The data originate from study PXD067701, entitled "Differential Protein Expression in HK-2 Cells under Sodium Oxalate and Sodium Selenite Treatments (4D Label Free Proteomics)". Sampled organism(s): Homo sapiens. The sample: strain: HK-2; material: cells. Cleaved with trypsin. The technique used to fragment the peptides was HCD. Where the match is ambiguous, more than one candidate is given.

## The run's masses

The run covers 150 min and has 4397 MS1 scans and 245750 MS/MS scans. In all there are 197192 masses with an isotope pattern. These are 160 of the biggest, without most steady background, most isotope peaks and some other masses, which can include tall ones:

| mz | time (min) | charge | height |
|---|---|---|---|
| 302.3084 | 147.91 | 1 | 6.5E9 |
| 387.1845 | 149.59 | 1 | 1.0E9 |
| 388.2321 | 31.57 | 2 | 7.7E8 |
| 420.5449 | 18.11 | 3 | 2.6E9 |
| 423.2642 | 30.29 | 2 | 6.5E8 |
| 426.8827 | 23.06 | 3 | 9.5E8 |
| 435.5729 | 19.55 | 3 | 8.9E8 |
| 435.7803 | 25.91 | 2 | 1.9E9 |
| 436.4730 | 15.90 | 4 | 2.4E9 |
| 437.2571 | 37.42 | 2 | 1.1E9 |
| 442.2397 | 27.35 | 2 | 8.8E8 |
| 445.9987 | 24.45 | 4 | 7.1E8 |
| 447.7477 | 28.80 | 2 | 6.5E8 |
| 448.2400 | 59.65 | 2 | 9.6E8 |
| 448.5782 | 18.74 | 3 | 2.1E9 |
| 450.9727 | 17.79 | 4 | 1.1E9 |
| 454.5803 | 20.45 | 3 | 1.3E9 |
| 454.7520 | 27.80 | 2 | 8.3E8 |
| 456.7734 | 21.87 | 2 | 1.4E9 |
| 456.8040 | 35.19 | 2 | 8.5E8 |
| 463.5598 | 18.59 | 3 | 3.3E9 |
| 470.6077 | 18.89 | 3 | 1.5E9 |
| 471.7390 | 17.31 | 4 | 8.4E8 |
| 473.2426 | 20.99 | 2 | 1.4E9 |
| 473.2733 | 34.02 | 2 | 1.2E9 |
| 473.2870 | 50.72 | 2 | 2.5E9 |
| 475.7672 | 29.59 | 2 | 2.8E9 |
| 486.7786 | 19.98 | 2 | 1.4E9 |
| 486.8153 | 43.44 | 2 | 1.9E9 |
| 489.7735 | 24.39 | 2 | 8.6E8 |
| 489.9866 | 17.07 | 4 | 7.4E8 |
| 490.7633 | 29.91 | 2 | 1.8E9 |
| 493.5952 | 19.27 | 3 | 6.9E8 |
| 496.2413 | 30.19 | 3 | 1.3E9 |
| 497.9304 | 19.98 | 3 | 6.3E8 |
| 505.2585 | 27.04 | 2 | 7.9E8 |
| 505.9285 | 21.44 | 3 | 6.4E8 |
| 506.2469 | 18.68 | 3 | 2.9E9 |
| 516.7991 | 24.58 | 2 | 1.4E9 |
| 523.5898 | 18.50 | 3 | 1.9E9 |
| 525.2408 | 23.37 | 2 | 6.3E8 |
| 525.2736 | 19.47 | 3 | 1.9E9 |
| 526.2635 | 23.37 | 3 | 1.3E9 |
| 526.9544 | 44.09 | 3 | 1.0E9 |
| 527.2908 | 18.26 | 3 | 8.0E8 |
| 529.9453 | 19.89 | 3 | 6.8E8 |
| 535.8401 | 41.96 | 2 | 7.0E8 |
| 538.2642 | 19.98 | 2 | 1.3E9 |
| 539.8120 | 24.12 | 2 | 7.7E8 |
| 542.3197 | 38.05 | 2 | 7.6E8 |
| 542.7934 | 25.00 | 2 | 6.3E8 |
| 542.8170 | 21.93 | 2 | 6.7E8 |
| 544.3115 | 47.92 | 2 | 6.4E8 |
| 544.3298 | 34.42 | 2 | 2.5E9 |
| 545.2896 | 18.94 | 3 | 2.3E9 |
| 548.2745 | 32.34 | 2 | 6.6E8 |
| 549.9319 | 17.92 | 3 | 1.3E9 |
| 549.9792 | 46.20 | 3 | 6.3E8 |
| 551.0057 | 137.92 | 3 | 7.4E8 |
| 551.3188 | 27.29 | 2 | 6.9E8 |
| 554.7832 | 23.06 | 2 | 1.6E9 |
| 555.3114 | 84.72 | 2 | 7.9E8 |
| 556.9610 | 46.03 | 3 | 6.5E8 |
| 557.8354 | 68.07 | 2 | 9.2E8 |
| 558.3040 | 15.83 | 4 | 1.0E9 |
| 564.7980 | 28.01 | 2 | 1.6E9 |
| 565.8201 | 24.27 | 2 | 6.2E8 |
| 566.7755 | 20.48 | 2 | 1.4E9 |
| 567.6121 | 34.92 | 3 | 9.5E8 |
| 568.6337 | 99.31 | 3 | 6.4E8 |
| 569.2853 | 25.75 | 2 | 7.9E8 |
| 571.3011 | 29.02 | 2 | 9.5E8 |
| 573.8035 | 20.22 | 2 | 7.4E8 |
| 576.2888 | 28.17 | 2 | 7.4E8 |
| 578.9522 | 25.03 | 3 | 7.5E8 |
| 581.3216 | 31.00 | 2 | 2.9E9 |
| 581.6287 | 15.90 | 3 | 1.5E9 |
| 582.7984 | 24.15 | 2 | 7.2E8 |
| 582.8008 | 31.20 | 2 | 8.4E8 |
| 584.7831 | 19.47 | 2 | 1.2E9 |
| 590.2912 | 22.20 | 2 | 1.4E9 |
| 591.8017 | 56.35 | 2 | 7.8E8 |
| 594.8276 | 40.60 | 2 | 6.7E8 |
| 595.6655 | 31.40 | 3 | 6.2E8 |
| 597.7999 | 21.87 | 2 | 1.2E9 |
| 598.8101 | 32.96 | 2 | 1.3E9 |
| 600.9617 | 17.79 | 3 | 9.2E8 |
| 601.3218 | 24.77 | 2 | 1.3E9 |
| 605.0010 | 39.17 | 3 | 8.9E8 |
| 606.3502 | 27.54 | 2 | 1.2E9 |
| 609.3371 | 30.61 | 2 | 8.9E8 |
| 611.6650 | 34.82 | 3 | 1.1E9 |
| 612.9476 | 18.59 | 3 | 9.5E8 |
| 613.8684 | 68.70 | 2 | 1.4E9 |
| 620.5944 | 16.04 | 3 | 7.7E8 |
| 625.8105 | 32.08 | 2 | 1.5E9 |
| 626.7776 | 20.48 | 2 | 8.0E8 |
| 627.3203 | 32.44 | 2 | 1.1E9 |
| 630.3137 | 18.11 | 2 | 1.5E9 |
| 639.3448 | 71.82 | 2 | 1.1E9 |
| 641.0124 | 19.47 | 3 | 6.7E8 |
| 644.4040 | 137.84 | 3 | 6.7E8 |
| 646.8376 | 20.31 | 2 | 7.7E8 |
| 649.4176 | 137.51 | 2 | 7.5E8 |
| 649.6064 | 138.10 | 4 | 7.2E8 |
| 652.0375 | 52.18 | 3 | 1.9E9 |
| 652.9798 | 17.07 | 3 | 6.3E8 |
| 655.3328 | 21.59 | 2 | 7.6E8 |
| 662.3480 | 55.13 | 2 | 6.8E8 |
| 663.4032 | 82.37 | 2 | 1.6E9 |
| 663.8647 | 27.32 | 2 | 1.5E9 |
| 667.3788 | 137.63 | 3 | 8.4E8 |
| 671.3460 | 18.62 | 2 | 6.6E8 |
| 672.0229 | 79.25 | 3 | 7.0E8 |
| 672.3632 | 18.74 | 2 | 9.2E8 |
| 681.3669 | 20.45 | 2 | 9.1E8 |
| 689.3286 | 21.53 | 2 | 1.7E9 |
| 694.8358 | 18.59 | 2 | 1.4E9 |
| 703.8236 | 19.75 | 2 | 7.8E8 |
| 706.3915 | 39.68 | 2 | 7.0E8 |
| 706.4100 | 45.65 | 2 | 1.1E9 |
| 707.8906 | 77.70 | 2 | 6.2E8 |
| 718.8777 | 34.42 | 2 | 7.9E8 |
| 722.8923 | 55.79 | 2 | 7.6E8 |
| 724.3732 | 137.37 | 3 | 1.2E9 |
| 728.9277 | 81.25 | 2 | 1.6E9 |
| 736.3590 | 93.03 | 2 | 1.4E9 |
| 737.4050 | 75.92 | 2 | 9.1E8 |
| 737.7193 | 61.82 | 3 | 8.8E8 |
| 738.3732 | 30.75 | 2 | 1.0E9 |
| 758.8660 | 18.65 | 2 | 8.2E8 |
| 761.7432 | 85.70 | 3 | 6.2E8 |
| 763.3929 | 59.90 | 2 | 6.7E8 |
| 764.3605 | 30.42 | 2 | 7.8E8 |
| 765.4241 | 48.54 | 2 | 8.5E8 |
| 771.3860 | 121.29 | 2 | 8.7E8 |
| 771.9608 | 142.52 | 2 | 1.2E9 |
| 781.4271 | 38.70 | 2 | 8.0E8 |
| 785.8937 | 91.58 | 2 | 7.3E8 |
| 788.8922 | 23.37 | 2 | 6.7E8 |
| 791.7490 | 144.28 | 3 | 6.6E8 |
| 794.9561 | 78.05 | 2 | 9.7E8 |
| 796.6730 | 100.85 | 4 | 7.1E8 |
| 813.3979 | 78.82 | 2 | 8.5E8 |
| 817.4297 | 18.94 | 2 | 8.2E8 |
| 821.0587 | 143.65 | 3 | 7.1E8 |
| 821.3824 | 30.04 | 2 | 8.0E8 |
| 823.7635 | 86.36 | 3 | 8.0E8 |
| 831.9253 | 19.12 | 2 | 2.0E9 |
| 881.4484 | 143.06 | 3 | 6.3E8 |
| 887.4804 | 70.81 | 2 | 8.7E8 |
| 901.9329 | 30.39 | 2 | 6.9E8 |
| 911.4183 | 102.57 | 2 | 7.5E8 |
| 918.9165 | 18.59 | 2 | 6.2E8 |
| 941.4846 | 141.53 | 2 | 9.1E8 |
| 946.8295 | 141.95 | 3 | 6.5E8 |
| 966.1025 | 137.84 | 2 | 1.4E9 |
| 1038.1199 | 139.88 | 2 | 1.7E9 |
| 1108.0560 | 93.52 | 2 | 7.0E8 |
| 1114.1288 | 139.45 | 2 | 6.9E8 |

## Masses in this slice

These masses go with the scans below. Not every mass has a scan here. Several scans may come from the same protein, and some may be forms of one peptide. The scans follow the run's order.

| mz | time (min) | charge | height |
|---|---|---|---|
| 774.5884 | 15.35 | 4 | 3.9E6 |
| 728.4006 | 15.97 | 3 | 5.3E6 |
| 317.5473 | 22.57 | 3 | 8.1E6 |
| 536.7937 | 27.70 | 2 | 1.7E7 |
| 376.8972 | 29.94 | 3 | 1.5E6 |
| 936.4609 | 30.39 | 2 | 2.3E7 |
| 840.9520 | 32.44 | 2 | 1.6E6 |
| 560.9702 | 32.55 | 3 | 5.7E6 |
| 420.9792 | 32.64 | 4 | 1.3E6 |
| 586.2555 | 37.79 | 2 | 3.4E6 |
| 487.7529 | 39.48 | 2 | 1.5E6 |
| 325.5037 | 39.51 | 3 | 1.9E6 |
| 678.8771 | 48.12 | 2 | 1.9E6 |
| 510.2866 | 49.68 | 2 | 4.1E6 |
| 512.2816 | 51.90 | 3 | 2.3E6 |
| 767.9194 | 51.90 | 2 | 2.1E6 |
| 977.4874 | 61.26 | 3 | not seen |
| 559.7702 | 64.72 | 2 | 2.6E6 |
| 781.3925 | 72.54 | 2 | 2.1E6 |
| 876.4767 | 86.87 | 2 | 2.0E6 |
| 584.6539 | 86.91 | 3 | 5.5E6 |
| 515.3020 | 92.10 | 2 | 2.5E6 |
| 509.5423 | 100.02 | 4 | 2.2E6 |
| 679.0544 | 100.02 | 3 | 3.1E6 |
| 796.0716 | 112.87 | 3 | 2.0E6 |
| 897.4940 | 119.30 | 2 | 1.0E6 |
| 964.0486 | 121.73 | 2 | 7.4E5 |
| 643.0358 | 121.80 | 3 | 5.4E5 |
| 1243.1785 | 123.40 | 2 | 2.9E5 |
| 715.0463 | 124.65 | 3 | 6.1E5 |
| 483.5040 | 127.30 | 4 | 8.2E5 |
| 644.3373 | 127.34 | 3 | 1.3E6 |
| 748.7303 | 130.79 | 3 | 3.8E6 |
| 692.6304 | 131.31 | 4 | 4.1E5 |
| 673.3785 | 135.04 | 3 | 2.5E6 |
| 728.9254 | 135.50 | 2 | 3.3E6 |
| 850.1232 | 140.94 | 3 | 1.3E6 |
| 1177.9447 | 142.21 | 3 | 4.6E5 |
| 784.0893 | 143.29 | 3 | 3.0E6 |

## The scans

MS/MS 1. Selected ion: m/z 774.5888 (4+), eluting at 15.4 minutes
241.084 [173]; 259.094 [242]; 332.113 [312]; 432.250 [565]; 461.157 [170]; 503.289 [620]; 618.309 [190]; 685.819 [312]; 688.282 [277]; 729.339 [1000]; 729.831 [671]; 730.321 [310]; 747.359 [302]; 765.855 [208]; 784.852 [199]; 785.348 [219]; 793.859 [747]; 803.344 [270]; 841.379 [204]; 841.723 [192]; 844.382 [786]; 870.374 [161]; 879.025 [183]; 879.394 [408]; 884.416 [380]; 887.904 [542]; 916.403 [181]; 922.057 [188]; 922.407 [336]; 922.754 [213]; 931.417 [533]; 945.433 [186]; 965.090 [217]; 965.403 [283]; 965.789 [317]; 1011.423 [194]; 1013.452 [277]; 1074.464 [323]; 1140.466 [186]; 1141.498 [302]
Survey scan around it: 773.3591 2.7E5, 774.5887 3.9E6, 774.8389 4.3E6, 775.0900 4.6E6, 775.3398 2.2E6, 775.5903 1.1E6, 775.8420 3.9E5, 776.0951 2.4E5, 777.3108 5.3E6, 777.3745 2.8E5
Ion assignments:
241.084  internal EE-H2O
259.094  internal EE
332.113  b(3)
432.250  y(4)
461.157  b(4)
503.289  y(5)
618.309  y(6)
685.819  y(12)++
688.282  b(6)
729.339  y(13)++
730.321  y(7)-NH3
747.359  y(7)
784.852  y(14)-H2O++
785.348  y(14)-NH3++
793.859  y(14)++
803.344  y(21)+++
844.382  y(15)++
879.394  y(16)-NH3++
884.416  y(8)
887.904  y(16)++
922.057  y(24)+++
922.407  y(17)-H2O++
931.417  y(17)++
945.433  b(8)
965.090  y(25)+++
1011.423  y(18)++
1013.452  y(9)
1074.464  b(9)
1140.466  y(20)++
1141.498  y(10)
Suggested sequence: SDEENLKEEC[+57.0215]SSTESTQQEHEDAPSTK, confident

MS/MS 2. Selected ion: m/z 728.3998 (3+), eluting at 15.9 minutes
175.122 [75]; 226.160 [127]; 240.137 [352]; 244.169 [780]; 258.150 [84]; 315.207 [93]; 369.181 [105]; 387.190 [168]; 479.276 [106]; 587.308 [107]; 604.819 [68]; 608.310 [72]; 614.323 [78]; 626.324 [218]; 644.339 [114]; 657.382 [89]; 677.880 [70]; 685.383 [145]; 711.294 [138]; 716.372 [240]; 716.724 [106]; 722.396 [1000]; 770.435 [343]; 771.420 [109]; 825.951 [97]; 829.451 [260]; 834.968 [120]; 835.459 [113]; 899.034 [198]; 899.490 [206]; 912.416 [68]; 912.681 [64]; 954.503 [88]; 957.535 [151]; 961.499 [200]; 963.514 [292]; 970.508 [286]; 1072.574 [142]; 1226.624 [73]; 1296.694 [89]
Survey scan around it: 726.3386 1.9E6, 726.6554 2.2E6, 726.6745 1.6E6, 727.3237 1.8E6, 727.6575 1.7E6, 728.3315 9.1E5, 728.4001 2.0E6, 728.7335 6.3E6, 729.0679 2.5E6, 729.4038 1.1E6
Ion assignments:
175.122  y(1)
240.137  b(2)-H2O
258.150  b(2)
369.181  b(3)-NH3
604.819  y(9)++
685.383  y(16)+++
722.396  precursor-H2O+++
825.951  y(13)++
899.490  y(14)++
954.503  y(15)-H2O++
963.514  y(15)++
1072.574  b(9)
Suggested sequence: EKQFSQARPLTRY[+79.9663]LPIR, likely

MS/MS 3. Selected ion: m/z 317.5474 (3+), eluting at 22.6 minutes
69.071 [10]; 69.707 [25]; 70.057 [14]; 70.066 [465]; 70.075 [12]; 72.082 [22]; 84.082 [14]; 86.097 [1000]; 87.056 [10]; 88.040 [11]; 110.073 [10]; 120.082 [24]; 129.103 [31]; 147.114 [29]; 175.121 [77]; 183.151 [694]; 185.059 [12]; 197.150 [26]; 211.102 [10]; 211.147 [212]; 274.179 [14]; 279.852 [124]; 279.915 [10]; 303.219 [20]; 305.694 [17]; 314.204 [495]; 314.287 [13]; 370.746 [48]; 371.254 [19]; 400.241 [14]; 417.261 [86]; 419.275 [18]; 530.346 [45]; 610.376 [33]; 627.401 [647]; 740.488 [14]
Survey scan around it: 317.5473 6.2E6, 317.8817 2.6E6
Ion assignments:
70.066  P immonium
84.082  K-NH3 immonium
86.097  L/I immonium
87.056  N immonium
175.121  y(1)
183.151  a(2)
211.147  b(2)
303.219  y(2)
305.694  y(5)-NH3++
314.204  y(5)++
370.746  y(6)++
530.346  y(4)
610.376  y(5)-NH3
627.401  y(5)
740.488  y(6)
Suggested sequence: PLLPNLKR, unlikely

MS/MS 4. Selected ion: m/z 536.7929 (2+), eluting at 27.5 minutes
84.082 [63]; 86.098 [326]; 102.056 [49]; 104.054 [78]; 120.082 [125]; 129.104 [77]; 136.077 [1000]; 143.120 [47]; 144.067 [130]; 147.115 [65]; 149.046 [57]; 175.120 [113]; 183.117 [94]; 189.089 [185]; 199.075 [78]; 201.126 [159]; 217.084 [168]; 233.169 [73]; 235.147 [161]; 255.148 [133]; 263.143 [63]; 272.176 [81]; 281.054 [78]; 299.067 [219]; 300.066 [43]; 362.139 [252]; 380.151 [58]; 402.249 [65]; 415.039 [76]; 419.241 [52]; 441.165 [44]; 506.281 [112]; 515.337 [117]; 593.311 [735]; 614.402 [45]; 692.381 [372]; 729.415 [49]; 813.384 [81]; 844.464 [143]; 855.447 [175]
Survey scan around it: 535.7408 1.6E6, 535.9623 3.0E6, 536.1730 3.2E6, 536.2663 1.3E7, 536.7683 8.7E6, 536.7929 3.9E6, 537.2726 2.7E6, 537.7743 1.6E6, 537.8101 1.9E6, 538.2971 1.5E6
Ion assignments:
86.098  L/I immonium
102.056  a(1)
175.120  y(1)
201.126  a(2)
402.249  y(3)
441.165  b(4)-H2O
515.337  y(4)
614.402  y(5)
729.415  y(6)
844.464  y(7)
Suggested sequence: EVDDVIQVR, probable

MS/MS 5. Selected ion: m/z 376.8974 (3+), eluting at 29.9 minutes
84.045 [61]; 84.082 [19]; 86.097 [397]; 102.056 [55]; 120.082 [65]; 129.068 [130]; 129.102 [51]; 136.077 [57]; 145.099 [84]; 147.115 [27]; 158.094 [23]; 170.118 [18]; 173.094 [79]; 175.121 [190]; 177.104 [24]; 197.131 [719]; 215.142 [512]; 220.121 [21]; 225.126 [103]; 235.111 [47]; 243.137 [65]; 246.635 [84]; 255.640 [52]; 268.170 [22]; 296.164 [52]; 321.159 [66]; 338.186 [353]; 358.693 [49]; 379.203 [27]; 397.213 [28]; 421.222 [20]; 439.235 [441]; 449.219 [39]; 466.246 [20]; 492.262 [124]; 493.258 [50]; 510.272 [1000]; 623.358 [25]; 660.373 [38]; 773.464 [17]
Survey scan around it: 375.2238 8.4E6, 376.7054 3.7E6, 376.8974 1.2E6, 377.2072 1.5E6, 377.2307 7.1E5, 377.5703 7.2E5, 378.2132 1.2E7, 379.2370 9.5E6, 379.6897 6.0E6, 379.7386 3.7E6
Ion assignments:
84.045  E-H2O immonium
84.082  K-NH3 immonium
86.097  L/I immonium
102.056  E immonium
158.094  y(1)-NH3
175.121  y(1)
215.142  a(2)
225.126  b(2)-H2O
243.137  b(2)
660.373  y(5)
773.464  y(6)
Suggested sequence: IELLEEVKR, likely / LEILEQQKK, unlikely
More than one sequence is compatible with the scan.

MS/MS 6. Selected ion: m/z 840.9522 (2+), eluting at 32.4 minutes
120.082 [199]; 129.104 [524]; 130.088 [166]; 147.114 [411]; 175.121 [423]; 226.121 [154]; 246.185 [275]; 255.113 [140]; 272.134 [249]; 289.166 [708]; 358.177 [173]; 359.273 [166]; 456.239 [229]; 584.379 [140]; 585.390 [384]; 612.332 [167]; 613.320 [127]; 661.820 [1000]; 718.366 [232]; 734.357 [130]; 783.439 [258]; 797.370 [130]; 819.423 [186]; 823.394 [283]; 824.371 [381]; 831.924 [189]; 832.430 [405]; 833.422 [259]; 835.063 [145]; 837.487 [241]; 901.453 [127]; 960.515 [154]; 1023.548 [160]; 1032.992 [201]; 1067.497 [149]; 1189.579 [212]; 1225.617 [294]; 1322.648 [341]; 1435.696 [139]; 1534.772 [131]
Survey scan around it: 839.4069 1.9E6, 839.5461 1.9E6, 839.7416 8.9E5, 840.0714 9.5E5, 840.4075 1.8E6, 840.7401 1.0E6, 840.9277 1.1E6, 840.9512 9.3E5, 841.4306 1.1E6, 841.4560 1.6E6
Ion assignments:
129.104  y(1)-H2O
130.088  y(1)-NH3
147.114  y(1)
246.185  y(2)
255.113  b(2)-NH3
272.134  b(2)
661.820  b(11)++
718.366  b(12)++
734.357  b(6)
783.439  y(13)++
831.924  precursor-H2O++
832.430  precursor-NH3++
960.515  b(8)
1189.579  b(10)-H2O
1435.696  b(12)
1534.772  b(13)
Suggested sequence: DRPHEVLLC[+57.0215]SDLVK, confident

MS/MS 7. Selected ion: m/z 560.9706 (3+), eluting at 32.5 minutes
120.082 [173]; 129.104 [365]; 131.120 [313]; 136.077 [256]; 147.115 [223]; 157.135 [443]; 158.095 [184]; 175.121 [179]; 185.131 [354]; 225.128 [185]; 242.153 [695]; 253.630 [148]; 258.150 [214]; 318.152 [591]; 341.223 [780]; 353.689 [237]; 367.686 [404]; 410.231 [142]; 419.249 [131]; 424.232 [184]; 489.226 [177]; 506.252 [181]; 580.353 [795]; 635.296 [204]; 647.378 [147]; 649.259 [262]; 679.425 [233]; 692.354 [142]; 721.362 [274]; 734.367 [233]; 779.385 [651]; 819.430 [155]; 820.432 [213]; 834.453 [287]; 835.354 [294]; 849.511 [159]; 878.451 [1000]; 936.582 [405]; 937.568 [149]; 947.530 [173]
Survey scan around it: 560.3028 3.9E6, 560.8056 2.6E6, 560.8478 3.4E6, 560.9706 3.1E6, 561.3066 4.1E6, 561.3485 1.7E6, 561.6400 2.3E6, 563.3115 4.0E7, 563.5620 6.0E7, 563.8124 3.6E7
Ion assignments:
129.104  y(1)-H2O
147.115  y(1)
253.630  b(4)++
318.152  b(5)++
367.686  b(6)++
424.232  b(7)++
489.226  b(4)-NH3
506.252  b(4)
635.296  b(5)
721.362  y(6)
734.367  b(6)
834.453  y(7)
947.530  y(8)
Suggested sequence: DRPHEVLLC[+57.0215]SDLVK, probable

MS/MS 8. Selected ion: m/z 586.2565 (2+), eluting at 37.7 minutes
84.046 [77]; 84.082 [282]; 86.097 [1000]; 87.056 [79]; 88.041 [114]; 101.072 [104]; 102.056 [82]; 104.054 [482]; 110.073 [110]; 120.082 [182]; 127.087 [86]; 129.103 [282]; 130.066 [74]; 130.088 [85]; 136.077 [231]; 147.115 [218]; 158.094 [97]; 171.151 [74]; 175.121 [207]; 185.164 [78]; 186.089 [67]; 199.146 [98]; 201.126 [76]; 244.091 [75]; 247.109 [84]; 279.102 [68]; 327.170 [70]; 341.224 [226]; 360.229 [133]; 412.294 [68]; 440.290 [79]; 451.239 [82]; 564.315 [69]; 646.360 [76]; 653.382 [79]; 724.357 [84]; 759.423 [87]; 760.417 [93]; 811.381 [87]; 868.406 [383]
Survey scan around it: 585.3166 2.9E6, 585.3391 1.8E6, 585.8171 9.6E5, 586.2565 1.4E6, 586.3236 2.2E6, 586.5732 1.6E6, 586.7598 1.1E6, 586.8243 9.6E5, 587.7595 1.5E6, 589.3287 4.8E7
Ion assignments:
84.046  E-H2O immonium
86.097  L/I immonium
88.041  a(1)
102.056  E immonium
104.054  M immonium
120.082  F immonium
158.094  y(1)-NH3
175.121  y(1)
451.239  y(3)
564.315  y(4)
724.357  y(5)
811.381  y(6)
868.406  y(7)
Suggested sequence: DGMGSC[+57.0215]LFER, confident

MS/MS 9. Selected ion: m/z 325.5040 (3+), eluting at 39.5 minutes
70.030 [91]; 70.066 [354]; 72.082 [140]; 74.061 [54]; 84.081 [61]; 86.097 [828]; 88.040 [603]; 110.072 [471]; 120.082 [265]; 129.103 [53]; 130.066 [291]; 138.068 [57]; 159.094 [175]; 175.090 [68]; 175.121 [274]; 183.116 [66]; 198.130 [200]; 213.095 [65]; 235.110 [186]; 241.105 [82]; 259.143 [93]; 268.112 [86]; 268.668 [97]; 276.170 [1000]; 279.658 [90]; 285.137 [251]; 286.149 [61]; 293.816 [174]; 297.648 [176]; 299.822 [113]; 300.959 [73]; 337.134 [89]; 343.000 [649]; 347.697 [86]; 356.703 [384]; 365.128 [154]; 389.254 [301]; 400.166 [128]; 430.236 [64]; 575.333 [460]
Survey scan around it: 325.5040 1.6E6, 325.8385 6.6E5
Ion assignments:
74.061  T immonium
86.097  L/I immonium
88.040  a(1)
110.072  H immonium
120.082  F immonium
159.094  W immonium
175.121  y(1)
235.110  a(2)
259.143  y(2)-NH3
276.170  y(2)
279.658  y(4)-NH3++
285.137  internal FH
347.697  y(5)-H2O++
356.703  y(5)++
389.254  y(3)
400.166  b(3)
430.236  y(6)++
575.333  y(4)
Suggested sequence: DFHWLTR, confident

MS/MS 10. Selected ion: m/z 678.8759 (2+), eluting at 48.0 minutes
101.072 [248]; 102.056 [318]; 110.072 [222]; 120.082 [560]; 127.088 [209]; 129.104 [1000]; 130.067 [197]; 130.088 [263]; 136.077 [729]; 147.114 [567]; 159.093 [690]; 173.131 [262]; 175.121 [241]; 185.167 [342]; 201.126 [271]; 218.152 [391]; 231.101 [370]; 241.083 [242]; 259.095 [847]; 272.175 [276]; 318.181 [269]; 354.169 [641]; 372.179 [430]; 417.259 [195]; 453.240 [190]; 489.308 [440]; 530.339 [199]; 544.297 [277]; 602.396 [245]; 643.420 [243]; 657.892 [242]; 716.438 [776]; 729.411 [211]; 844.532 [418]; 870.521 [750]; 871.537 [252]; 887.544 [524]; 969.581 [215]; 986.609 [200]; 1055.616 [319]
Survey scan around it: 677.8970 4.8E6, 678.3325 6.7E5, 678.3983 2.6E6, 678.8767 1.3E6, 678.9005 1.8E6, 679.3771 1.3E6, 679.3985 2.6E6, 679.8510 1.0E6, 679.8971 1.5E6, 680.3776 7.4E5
Ion assignments:
101.072  Q immonium
129.104  y(1)-H2O
130.088  y(1)-NH3
147.114  y(1)
159.093  W immonium
318.181  y(3)
530.339  y(5)
643.420  y(6)
Suggested sequence: WDNAQVILVGNK, likely / WDNAQVLLVGNK, unlikely
The sequence fits with Ile and with Leu.

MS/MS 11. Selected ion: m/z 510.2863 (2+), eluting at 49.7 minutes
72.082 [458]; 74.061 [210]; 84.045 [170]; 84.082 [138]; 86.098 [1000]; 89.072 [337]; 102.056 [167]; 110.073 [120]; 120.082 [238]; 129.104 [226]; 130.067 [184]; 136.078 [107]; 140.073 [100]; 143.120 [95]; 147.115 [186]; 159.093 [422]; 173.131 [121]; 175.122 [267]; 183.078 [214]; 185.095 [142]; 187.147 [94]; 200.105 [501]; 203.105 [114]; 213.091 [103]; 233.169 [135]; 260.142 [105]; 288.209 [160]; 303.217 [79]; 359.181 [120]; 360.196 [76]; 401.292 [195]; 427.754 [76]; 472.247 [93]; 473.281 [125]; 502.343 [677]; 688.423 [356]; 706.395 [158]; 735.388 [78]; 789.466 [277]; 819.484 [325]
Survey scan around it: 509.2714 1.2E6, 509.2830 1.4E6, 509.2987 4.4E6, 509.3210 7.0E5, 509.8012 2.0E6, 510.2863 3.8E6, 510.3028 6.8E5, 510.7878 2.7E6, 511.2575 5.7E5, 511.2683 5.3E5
Ion assignments:
74.061  T immonium
84.045  E-H2O immonium
86.098  L/I immonium
102.056  a(1)
159.093  W immonium
175.122  y(1)
203.105  a(2)
213.091  b(2)-H2O
288.209  y(2)
401.292  y(3)
502.343  y(4)
688.423  y(5)
789.466  y(6)
Suggested sequence: ETTWTILR, confident

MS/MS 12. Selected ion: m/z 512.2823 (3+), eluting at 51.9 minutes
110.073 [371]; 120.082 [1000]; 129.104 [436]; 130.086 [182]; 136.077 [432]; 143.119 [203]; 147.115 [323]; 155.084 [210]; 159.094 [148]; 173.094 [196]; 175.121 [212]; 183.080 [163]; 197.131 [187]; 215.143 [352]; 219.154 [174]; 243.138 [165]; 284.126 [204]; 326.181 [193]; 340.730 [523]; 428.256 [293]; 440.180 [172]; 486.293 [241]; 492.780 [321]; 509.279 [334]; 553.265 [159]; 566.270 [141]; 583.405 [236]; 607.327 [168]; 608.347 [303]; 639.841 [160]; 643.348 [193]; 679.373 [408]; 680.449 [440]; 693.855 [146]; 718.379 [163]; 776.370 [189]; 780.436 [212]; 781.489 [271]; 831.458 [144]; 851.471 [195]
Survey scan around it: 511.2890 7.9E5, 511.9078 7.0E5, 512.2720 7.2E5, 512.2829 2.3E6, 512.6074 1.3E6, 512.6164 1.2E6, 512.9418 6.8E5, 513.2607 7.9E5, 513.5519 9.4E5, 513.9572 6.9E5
Ion assignments:
129.104  y(1)-H2O
130.086  y(1)-NH3
136.077  Y immonium
147.115  y(1)
173.094  a(2)
183.080  b(2)-H2O
440.180  b(4)-H2O
509.279  y(4)
553.265  b(5)-H2O
608.347  y(5)
780.436  y(7)
851.471  y(8)
Suggested sequence: EAEQILATAVYQAK, probable

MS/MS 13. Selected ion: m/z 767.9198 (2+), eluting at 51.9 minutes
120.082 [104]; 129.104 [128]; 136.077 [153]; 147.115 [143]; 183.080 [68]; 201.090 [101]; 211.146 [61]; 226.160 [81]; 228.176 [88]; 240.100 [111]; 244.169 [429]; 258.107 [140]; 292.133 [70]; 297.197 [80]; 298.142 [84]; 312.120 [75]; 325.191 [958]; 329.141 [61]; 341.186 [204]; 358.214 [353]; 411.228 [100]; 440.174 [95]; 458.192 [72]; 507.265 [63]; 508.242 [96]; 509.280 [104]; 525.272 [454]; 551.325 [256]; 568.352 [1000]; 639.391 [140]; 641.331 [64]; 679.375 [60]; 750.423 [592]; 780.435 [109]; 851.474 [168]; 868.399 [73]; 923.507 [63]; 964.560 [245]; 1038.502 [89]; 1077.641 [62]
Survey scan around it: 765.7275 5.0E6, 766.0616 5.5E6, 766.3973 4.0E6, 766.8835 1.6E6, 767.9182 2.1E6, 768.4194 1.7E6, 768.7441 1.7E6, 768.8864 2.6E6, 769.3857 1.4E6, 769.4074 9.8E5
The same neutral mass as scan 12, in a different charge state and at about the same time. Recurring here: scan 12's y(1), y(4), y(7) and y(8).
Ion assignments:
129.104  y(1)-H2O
136.077  Y immonium
147.115  y(1)
183.080  b(2)-H2O
201.090  b(2)
312.120  b(3)-H2O
458.192  b(4)
509.280  y(4)
780.435  y(7)
851.474  y(8)
964.560  y(9)
1077.641  y(10)
Suggested sequence: EAEQILATAVYQAK, confident

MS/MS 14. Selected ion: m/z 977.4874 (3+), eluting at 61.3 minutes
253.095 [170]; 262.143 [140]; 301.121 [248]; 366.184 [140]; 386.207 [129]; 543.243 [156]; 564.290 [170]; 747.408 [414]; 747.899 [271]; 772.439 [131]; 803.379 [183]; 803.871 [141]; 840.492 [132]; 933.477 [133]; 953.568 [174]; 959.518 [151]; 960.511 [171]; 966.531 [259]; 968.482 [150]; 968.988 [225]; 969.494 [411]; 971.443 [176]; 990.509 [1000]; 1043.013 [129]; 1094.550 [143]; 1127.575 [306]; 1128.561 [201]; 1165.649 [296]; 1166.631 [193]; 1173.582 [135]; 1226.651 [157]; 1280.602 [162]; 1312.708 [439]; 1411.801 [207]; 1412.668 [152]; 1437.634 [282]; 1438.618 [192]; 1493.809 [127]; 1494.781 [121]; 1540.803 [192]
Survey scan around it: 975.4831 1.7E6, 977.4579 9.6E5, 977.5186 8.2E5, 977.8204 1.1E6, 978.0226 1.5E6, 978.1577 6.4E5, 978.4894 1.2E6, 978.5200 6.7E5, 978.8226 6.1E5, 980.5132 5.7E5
Ion assignments:
253.095  b(2)
366.184  b(3)
564.290  y(10)++
747.408  y(14)++
803.379  b(15)++
990.509  y(9)
1127.575  y(10)
1173.582  b(11)-H2O
1226.651  y(11)
1437.634  b(13)
1493.809  y(14)
Suggested sequence: DHLTAATHWASMDPAVVHPELNGAAYR, possible

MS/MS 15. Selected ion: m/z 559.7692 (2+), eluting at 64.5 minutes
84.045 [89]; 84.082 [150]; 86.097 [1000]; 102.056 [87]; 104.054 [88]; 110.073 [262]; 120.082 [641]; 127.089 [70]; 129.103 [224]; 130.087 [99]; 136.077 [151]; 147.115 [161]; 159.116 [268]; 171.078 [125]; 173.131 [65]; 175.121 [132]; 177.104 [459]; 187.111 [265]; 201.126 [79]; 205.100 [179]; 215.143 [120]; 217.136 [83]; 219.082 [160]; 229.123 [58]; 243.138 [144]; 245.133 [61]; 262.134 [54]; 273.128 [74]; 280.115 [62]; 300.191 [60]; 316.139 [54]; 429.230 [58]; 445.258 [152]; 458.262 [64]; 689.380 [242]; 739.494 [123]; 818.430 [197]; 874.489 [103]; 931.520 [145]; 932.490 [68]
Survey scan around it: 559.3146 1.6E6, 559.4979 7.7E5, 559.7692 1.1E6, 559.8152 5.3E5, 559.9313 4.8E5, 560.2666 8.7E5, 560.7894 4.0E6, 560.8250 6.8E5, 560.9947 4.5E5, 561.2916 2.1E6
Ion assignments:
84.045  E-H2O immonium
84.082  K-NH3 immonium
102.056  E immonium
120.082  F immonium
129.103  y(1)-H2O
130.087  y(1)-NH3
147.115  y(1)
177.104  a(2)
201.126  y(2)-NH3
205.100  b(2)
Suggested sequence: GFDFFEASAK, unlikely

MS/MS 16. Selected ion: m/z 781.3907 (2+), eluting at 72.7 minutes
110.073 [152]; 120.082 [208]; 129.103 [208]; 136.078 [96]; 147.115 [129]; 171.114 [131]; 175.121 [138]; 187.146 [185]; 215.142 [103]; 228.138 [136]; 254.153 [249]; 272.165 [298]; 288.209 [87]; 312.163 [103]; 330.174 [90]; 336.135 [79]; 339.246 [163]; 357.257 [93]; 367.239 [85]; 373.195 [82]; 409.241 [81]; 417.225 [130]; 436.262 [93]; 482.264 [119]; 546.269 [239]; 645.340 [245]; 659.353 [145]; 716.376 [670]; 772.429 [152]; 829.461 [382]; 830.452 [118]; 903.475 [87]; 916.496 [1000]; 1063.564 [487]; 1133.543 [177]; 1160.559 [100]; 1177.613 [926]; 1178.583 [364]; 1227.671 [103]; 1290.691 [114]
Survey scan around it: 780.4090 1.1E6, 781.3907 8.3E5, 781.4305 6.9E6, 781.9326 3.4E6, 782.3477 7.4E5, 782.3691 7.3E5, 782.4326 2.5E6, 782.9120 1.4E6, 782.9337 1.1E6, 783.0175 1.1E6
Ion assignments:
175.121  y(1)
312.163  b(3)-H2O
330.174  b(3)
659.353  y(6)
772.429  y(7)
903.475  y(8)
1133.543  y(10)
Suggested sequence: LDTVDDMLANDIAR, probable

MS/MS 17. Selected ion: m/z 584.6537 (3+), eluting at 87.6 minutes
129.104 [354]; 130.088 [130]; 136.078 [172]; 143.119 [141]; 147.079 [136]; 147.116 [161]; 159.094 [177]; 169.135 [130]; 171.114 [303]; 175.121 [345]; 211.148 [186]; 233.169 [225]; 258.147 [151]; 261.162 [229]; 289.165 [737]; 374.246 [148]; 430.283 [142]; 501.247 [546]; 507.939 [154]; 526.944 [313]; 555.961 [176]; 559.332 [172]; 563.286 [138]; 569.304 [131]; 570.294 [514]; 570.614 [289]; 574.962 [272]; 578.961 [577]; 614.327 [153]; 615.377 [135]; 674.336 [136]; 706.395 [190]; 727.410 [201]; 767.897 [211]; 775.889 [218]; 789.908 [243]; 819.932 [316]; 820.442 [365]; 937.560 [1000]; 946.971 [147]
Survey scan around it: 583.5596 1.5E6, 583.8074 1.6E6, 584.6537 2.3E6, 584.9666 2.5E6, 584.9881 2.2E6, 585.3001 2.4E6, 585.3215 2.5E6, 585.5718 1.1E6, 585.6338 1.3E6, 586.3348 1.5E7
Ion assignments:
143.119  a(2)
159.094  W immonium
171.114  b(2)
175.121  y(1)
211.148  internal PL
258.147  b(3)
289.165  y(2)
501.247  y(4)
614.327  y(5)
727.410  y(6)
819.932  y(14)++
937.560  y(8)
Suggested sequence: IGSFWSHPLLIPDNR, confident

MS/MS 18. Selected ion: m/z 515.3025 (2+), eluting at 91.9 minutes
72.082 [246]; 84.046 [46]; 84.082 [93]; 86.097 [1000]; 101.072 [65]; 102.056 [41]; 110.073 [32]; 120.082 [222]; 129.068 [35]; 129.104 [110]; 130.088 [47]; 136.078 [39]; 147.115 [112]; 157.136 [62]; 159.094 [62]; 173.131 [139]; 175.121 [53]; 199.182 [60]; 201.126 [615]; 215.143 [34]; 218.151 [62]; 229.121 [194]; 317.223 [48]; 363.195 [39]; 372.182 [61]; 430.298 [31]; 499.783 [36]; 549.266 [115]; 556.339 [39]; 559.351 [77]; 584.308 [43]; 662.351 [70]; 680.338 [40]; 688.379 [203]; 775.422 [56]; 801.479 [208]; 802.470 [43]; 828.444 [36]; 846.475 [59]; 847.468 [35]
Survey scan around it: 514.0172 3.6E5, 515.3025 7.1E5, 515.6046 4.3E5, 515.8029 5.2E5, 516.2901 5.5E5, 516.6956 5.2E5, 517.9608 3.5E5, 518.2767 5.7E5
Ion assignments:
72.082  V immonium
84.046  E-H2O immonium
84.082  K-NH3 immonium
86.097  L/I immonium
102.056  E immonium
129.104  y(1)-H2O
130.088  y(1)-NH3
147.115  y(1)
201.126  a(2)
218.151  y(2)
229.121  b(2)
317.223  y(3)
372.182  internal LEE
430.298  y(4)
559.351  y(5)
801.479  y(7)
Suggested sequence: DLLEELVAK, confident

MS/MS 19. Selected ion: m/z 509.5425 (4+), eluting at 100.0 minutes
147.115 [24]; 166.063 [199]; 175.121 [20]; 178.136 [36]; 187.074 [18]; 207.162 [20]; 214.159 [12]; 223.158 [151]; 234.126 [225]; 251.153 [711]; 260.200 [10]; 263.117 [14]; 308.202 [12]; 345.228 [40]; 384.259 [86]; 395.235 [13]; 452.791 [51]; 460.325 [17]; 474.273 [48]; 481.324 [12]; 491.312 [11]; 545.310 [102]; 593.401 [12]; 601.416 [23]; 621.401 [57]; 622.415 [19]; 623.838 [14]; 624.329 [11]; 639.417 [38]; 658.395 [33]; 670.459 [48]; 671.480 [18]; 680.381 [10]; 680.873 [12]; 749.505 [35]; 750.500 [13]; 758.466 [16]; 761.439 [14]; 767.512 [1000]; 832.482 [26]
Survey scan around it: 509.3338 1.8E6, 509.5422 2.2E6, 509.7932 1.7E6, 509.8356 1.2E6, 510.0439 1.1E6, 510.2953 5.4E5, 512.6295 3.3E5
Ion assignments:
175.121  y(1)
214.159  a(2)
345.228  y(3)
474.273  y(4)
545.310  y(5)
624.329  b(11)-NH3++
658.395  y(6)
680.381  b(12)-H2O++
680.873  b(12)-NH3++
Suggested sequence: QLLDDHKDVVTLLAEGLR, probable

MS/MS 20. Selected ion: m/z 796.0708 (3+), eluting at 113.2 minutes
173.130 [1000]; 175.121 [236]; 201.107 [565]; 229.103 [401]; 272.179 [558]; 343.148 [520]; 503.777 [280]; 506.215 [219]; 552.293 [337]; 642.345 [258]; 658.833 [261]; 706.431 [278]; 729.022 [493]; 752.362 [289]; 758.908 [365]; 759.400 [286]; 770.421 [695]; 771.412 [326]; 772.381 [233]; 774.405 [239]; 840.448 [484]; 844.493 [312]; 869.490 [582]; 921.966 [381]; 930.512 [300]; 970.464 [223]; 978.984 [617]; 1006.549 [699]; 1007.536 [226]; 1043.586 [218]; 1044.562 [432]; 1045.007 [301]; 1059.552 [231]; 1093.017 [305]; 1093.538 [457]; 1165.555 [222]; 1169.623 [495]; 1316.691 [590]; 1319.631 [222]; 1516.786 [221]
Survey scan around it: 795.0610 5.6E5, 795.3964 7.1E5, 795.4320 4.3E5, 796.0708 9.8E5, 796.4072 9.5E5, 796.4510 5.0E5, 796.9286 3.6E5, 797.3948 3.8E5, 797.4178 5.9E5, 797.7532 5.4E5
Ion assignments:
173.130  a(2)
175.121  y(1)
201.107  internal PM-CO
229.103  internal PM
272.179  y(2)
503.777  y(8)++
642.345  y(5)
658.833  y(10)++
758.908  y(12)++
770.421  y(6)
840.448  y(13)++
869.490  y(7)
921.966  y(14)++
970.464  y(15)-H2O++
1006.549  y(8)
1045.007  y(16)++
1093.538  y(17)++
1169.623  y(9)
1316.691  y(10)
1516.786  y(12)
Suggested sequence: SLPMN[+0.9840]YYTVFYHVQEQLPR, possible / SLPMNYYTVFYHVQEQLPR with an M+1 precursor, possible
Deamidation and a 13C precursor both add about 1 Da.

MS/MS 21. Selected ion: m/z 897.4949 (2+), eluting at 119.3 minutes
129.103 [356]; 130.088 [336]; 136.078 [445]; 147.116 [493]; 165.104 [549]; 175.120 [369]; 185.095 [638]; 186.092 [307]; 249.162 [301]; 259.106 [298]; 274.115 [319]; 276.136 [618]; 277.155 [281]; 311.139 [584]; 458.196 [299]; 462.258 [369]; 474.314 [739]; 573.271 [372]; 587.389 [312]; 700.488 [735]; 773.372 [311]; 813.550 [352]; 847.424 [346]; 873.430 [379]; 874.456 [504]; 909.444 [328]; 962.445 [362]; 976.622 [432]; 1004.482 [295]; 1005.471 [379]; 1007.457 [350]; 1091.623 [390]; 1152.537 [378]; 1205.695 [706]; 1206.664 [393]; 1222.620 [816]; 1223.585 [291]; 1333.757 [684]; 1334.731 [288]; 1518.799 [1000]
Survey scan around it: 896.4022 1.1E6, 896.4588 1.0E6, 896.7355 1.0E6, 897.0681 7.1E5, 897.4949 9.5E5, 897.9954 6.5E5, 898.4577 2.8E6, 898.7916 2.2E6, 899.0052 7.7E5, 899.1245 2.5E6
Ion assignments:
136.078  Y immonium
175.120  y(1)
259.106  b(2)-NH3
276.136  b(2)
587.389  y(5)
813.550  y(7)
976.622  y(8)
1205.695  y(10)
1333.757  y(11)
Suggested sequence: FQGQQNDYILLSLVR, confident

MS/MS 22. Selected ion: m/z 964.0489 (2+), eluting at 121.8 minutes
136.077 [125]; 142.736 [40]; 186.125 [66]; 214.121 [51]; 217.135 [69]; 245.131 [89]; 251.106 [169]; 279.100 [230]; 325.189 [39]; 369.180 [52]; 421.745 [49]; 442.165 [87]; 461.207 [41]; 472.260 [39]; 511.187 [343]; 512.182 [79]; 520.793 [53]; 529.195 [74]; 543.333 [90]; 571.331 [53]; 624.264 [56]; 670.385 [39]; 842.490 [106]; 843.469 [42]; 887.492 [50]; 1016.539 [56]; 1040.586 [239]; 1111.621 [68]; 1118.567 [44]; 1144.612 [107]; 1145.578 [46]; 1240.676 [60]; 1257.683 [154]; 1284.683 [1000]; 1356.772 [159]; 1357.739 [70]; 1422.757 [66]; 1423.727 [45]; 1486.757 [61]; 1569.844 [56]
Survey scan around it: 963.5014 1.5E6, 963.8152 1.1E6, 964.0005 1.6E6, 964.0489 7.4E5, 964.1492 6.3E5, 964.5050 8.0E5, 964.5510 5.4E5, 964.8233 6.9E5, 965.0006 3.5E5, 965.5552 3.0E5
Ion assignments:
217.135  a(2)
245.131  b(2)
325.189  internal PIN
472.260  b(4)
543.333  a(5)
571.331  b(5)
670.385  b(6)
887.492  y(8)
1016.539  y(9)
1040.586  b(9)
1144.612  y(10)
1240.676  y(11)-NH3
1257.683  y(11)
1356.772  y(12)
1569.844  y(14)
Suggested sequence: FPINVVIQENGSLVEIR, confident

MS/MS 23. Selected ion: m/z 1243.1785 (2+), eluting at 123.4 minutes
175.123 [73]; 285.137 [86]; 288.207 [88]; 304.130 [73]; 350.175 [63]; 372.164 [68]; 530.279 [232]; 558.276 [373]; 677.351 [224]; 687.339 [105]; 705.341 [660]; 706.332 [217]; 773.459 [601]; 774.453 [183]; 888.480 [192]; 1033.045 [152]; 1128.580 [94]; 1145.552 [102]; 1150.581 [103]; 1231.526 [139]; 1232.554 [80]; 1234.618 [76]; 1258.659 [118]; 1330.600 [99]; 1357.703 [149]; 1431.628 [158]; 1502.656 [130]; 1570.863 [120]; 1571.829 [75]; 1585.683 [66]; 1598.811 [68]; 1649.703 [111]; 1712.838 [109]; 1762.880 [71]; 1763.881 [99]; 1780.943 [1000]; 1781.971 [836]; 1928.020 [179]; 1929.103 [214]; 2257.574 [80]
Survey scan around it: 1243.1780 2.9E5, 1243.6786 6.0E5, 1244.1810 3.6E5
Ion assignments:
175.123  y(1)
288.207  y(2)
350.175  b(3)
530.279  a(5)
558.276  b(5)
687.339  b(6)-H2O
705.341  b(6)
773.459  y(7)
888.480  y(8)
1033.045  y(18)++
1128.580  b(10)
1258.659  y(11)
1570.863  y(14)
1712.838  b(15)
1928.020  y(17)
Suggested sequence: SVYAHFPINVVIQEN[+0.9840]GSLVEIR, probable

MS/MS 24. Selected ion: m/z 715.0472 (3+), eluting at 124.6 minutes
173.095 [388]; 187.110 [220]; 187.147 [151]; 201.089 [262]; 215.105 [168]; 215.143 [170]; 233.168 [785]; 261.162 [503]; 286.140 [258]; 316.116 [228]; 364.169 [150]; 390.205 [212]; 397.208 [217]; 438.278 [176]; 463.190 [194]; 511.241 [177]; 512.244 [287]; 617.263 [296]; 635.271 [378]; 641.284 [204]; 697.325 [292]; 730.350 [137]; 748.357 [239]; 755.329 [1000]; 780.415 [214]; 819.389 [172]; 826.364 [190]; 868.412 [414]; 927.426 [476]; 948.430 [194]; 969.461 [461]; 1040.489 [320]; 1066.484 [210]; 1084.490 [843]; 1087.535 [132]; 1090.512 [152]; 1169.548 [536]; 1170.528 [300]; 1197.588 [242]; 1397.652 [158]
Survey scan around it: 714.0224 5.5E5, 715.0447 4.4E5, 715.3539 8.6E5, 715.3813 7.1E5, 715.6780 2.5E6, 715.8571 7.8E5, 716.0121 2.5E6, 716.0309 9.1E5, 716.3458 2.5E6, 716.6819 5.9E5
Ion assignments:
187.110  a(2)
215.105  b(2)
286.140  b(3)
512.244  y(4)-NH3
927.426  y(7)
1090.512  y(8)
Suggested sequence: DVAVQIISNIYHNFPEQR, possible

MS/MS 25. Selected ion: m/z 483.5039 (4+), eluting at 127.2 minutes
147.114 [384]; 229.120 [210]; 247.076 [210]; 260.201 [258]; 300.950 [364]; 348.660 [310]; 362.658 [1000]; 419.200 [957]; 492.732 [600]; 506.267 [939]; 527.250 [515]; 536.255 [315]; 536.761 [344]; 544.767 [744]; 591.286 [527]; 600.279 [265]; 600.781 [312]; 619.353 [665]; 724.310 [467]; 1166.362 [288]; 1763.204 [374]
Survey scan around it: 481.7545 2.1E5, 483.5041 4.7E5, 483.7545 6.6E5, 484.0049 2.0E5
Ion assignments:
147.114  y(1)
229.120  internal LD
247.076  internal DM
260.201  y(2)
362.658  b(6)++
419.200  b(7)++
492.732  b(8)++
506.267  y(4)
527.250  b(9)-H2O++
536.255  b(9)++
536.761  b(9)++ M+1
591.286  b(10)-H2O++
600.279  b(10)++
600.781  b(10)++ M+1
619.353  y(5)
724.310  b(6)
Suggested sequence: REEDGHLFSQLLDMLK, confident

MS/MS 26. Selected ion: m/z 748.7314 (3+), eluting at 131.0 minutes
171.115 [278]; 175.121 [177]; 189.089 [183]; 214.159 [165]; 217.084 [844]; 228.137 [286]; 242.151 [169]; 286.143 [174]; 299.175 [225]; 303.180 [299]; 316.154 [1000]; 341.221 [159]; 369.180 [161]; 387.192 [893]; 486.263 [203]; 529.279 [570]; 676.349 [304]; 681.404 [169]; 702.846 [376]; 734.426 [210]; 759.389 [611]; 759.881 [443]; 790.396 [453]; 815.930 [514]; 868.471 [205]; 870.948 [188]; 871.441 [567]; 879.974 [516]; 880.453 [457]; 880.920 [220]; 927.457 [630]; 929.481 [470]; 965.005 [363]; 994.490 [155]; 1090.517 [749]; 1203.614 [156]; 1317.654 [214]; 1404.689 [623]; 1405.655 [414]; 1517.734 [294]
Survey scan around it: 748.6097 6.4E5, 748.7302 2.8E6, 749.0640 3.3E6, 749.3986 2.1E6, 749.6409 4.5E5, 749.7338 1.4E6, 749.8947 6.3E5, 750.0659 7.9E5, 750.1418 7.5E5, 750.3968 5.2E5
Ion assignments:
171.115  internal VA
175.121  y(1)
189.089  a(2)
214.159  internal QI-CO
217.084  b(2)
228.137  internal VQ
242.151  internal QI
286.143  internal DVA
299.175  internal AVQ
303.180  y(2)
316.154  b(3)
341.221  internal VQI
369.180  b(4)-H2O
387.192  b(4)
486.263  b(5)
529.279  y(4)
676.349  y(5)
702.846  y(11)++
759.389  y(12)++
790.396  y(6)
815.930  y(13)++
870.948  y(14)-H2O++
871.441  y(14)-NH3++
879.974  y(14)++
927.457  y(7)
965.005  y(16)++
1090.517  y(8)
1203.614  y(9)
1317.654  y(10)
1404.689  y(11)
Suggested sequence: TDVAVQIISNIYHNFPEQR, confident

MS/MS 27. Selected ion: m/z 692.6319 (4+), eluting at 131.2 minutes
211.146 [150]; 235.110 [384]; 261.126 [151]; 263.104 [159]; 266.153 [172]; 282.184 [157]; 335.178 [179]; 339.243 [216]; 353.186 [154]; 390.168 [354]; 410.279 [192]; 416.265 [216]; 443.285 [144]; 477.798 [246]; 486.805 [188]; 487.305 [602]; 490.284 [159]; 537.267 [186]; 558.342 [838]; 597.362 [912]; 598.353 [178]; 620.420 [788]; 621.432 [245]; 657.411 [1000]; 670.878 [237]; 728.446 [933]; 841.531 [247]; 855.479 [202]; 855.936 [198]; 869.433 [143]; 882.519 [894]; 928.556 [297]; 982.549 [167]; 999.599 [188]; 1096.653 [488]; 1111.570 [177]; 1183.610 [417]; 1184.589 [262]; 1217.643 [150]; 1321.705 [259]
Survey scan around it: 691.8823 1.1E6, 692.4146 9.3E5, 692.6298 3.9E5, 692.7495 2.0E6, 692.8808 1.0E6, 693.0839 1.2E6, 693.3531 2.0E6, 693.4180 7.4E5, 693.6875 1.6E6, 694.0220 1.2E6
Ion assignments: no assignments
Suggested sequence: MAQPIVAFTVVEVAKPNIGENWPTR, possible
Looks chimeric with: DFPLKPALPPASLAVAAIQR (3+, m/z 692.42): b(2) 263.104, y(3) 416.265, y(7) 728.446, y(8) 841.531, y(9) 928.556, y(10) 999.599, y(11) 1096.653

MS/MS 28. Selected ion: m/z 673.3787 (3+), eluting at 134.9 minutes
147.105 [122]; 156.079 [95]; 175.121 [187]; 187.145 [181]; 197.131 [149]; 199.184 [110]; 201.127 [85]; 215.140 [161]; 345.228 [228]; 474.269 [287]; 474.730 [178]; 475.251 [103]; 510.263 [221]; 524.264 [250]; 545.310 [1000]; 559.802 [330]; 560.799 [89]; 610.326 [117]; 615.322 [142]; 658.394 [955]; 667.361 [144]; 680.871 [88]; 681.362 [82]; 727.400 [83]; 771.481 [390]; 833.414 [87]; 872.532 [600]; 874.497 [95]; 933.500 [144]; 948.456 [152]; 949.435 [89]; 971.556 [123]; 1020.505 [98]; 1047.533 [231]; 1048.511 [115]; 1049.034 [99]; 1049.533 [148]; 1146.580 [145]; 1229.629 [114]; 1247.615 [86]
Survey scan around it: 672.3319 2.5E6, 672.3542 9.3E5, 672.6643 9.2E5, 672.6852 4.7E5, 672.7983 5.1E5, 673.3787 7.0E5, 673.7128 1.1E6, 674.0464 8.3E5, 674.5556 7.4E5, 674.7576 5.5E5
Compared with scan 19, this peptide measures about 17.03 Da lighter. Recurring here: scan 19's y(1), y(3), y(4), y(5) and y(6).
Ion assignments:
175.121  y(1)
187.145  internal TL-CO
197.131  a(2)
201.127  internal VT
215.140  internal TL
345.228  y(3)
474.269  y(4)
474.730  b(8)++
524.264  b(9)++
545.310  y(5)
615.322  b(11)-H2O++
658.394  y(6)
667.361  precursor-H2O+++
680.871  b(12)++
771.481  y(7)
833.414  b(7)
872.532  y(8)
948.456  b(8)
1047.533  b(9)
1146.580  b(10)
1229.629  b(11)-H2O
Suggested sequence: [-17.0265]-QLLDDHKDVVTLLAEGLR, confident

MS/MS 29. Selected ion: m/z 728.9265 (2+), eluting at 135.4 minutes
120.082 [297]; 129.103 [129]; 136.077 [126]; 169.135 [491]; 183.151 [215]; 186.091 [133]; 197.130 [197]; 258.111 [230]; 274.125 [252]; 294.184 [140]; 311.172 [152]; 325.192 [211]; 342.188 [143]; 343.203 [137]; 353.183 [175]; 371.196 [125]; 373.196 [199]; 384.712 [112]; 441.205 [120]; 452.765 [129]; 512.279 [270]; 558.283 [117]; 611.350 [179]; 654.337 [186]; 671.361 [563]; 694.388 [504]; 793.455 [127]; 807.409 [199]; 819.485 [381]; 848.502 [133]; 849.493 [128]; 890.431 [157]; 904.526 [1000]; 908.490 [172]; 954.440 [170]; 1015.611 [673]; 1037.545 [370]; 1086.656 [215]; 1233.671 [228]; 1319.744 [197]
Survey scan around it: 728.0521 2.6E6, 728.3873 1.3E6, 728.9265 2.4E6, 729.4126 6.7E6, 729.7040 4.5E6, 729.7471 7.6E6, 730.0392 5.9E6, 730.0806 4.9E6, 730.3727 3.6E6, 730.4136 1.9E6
Ion assignments:
120.082  F immonium
129.103  y(1)-H2O
258.111  b(3)
294.184  internal PVP
342.188  internal PMI
343.203  a(4)
353.183  b(4)-H2O
371.196  b(4)
819.485  y(7)
1015.611  y(9)
1086.656  y(10)
Suggested sequence: EAGLAPVPMIIFAK, probable

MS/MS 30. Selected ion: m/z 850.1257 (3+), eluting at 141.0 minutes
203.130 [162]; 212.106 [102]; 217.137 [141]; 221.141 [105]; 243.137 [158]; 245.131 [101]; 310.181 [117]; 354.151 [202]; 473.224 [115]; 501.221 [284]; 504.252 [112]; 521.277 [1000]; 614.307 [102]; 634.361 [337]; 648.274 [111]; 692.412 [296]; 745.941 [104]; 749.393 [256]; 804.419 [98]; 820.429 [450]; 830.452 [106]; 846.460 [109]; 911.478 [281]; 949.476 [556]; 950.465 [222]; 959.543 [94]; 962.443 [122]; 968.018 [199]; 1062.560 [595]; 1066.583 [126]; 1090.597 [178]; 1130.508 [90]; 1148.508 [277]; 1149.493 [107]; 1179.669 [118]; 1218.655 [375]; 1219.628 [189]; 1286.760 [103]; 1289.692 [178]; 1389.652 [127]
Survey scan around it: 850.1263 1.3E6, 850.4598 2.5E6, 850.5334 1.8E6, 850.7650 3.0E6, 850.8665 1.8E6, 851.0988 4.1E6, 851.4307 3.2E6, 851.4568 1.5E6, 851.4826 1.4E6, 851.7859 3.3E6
Ion assignments:
354.151  b(3)
473.224  a(4)
501.221  b(4)
614.307  b(5)
745.941  y(12)++
830.452  y(6)
911.478  y(15)++
968.018  y(16)++
1066.583  y(8)
1179.669  y(9)
Suggested sequence: C[+39.9949]LPFIIGC[+57.0215]NPTILHVHELYIR, possible

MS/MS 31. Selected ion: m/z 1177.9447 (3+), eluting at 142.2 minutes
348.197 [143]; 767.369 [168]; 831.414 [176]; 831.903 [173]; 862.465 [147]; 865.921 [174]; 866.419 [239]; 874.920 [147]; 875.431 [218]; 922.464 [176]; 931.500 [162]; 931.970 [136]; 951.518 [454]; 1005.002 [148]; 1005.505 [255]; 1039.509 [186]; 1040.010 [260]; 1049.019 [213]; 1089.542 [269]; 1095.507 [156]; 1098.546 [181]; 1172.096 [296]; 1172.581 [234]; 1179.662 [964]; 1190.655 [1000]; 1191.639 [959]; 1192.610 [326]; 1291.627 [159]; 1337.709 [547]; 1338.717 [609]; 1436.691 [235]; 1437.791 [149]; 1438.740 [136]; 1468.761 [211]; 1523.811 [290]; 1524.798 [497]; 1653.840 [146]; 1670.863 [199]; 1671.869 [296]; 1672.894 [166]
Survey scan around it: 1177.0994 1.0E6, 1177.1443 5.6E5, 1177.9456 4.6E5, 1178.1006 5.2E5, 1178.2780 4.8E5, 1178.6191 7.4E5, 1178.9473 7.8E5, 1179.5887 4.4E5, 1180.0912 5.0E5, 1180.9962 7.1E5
Ion assignments:
348.197  internal SLF
767.369  b(14)++
831.414  b(15)++
865.921  b(16)-H2O++
866.419  b(16)-NH3++
874.920  b(16)++
922.464  b(17)-H2O++
951.518  y(8)
1005.002  b(18)++
1005.505  y(9)-NH3
1039.509  b(19)-H2O++
1040.010  b(19)-NH3++
1089.542  b(20)-NH3++
1095.507  b(10)
1190.655  y(11)
1291.627  b(12)
1337.709  y(12)
1338.717  y(12) M+1
1523.811  y(14)
1653.840  y(15)-NH3
1670.863  y(15)
1671.869  y(15) M+1
Suggested sequence: HDQDRDGALSPVELQSLFSVFPAAPWGPELPR, probable

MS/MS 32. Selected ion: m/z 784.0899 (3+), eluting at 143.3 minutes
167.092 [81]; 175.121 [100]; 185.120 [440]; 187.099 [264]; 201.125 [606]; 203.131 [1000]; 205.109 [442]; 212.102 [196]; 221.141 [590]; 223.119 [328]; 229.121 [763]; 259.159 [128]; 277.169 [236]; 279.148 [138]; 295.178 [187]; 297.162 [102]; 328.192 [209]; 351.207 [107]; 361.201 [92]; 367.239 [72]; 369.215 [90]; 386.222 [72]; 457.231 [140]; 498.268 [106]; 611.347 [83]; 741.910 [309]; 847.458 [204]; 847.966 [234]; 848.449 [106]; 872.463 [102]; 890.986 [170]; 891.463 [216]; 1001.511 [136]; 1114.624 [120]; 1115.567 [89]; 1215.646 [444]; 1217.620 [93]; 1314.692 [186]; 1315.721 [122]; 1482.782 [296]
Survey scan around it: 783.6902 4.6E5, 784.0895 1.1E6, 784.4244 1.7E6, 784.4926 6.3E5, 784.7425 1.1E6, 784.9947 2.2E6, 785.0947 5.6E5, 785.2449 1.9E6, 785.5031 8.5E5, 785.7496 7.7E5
Ion assignments:
175.121  y(1)
201.125  a(2)
229.121  b(2)
328.192  b(3)
361.201  y(2)
369.215  internal PAVT
457.231  b(4)
498.268  y(3)
611.347  y(4)
741.910  y(12)++
847.458  y(14)++
847.966  y(14)++ M+1
872.463  y(6)
890.986  y(15)++
1001.511  y(7)
1215.646  y(9)
1314.692  y(10)
1482.782  y(12)
Suggested sequence: DLVEISPNPAVTLENFLHWR, confident

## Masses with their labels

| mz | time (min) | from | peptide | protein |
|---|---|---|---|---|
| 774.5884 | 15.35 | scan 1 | SDEENLKEEC[+57.0215]SSTESTQQEHEDAPSTK | PHLDB1 |
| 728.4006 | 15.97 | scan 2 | EKQFSQARPLTRY[+79.9663]LPIR (uncertain) | PHLDB1, if the peptide is right |
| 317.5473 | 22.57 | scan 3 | PLLPNLKR (only a guess) | - |
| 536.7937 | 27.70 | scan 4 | EVDDVIQVR | F5 |
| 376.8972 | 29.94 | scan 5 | IELLEEVKR (uncertain) | AQR, if the peptide is right |
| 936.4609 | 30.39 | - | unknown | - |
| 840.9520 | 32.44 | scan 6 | DRPHEVLLC[+57.0215]SDLVK | CHCHD6 |
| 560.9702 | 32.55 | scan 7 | DRPHEVLLC[+57.0215]SDLVK | CHCHD6 |
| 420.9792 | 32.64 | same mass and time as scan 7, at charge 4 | DRPHEVLLC[+57.0215]SDLVK | CHCHD6 |
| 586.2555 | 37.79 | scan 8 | DGMGSC[+57.0215]LFER | ADAM15 |
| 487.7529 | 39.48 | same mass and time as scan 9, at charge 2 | DFHWLTR | HACL1 |
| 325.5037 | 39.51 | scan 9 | DFHWLTR | HACL1 |
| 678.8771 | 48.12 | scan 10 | WDNAQVILVGNK (I or L uncertain) | RAB3B (or a close relative) |
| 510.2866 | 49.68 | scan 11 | ETTWTILR | RHOT2 |
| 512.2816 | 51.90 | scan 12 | EAEQILATAVYQAK | MED4 |
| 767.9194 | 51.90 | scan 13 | EAEQILATAVYQAK | MED4 |
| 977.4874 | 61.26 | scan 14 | DHLTAATHWASMDPAVVHPELNGAAYR (uncertain) | CTBP1, if the peptide is right |
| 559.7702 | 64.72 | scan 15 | GFDFFEASAK (only a guess) | RAB3B, if the peptide is right |
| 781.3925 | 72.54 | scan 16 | LDTVDDMLANDIAR | EHD1 |
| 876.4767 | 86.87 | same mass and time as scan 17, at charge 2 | IGSFWSHPLLIPDNR | EHD1 (or a close relative) |
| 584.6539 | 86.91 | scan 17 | IGSFWSHPLLIPDNR | EHD1 (or a close relative) |
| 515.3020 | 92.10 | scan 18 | DLLEELVAK | MAIP1 |
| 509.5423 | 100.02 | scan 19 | QLLDDHKDVVTLLAEGLR | BCKDK |
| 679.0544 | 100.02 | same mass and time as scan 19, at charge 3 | QLLDDHKDVVTLLAEGLR | BCKDK |
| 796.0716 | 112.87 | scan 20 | SLPMN[+0.9840]YYTVFYHVQEQLPR (uncertain) | HACL1 |
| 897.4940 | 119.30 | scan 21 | FQGQQNDYILLSLVR | AQR |
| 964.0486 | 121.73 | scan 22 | FPINVVIQENGSLVEIR | RPL9 |
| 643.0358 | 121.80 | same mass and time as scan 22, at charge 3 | FPINVVIQENGSLVEIR | RPL9 |
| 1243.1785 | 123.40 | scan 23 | SVYAHFPINVVIQEN[+0.9840]GSLVEIR | RPL9 |
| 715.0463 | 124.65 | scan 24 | DVAVQIISNIYHNFPEQR (only a guess) | AQR, if the peptide is right |
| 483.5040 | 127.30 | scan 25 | REEDGHLFSQLLDMLK | AQR |
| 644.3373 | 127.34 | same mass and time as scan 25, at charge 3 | REEDGHLFSQLLDMLK | AQR |
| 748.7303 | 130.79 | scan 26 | TDVAVQIISNIYHNFPEQR | AQR |
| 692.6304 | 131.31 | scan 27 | MAQPIVAFTVVEVAKPNIGENWPTR (uncertain) | AQR, if the peptide is right |
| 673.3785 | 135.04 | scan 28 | [-17.0265]-QLLDDHKDVVTLLAEGLR | BCKDK |
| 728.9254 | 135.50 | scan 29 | EAGLAPVPMIIFAK | UROD |
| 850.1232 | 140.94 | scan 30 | C[+39.9949]LPFIIGC[+57.0215]NPTILHVHELYIR (only a guess) | BCKDK, if the peptide is right |
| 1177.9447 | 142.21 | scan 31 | HDQDRDGALSPVELQSLFSVFPAAPWGPELPR | RHOT2 |
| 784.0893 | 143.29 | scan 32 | DLVEISPNPAVTLENFLHWR | ADAM15 |

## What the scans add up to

- Scans 8 and 32: 2 peptides of Disintegrin and metalloproteinase domain-containing protein 15 (ADAM15, Q13444). These scans cover residues 269-288 and 404-413 of its 863 residues.
- Scans 9 and 20: 2 peptides of 2-hydroxyacyl-CoA lyase 1 (HACL1, Q9UJ83). These scans cover residues 372-390 and 569-575 of its 578 residues.
- Scans 11 and 31: 2 peptides of Mitochondrial Rho GTPase 2 (RHOT2, Q8IXI1). These scans cover residues 265-272 and 316-347 of its 618 residues.
- Scans 16 and 17: 2 peptides of EH domain-containing protein 1 (EHD1, Q9H4M9). These scans cover residues 254-268 and 379-392 of its 534 residues. 1 of the peptides could also come from a close relative.
- Scans 21, 25 and 26: 3 peptides of RNA helicase aquarius (AQR, O60306). These scans cover residues 291-306, 830-848 and 1263-1277 of its 1485 residues. Scans 5, 24 and 27 may belong here too.
- Scans 22 and 23: 2 peptides of Large ribosomal subunit protein uL6 (RPL9, P32969). These scans cover residues 94-115 of its 192 residues.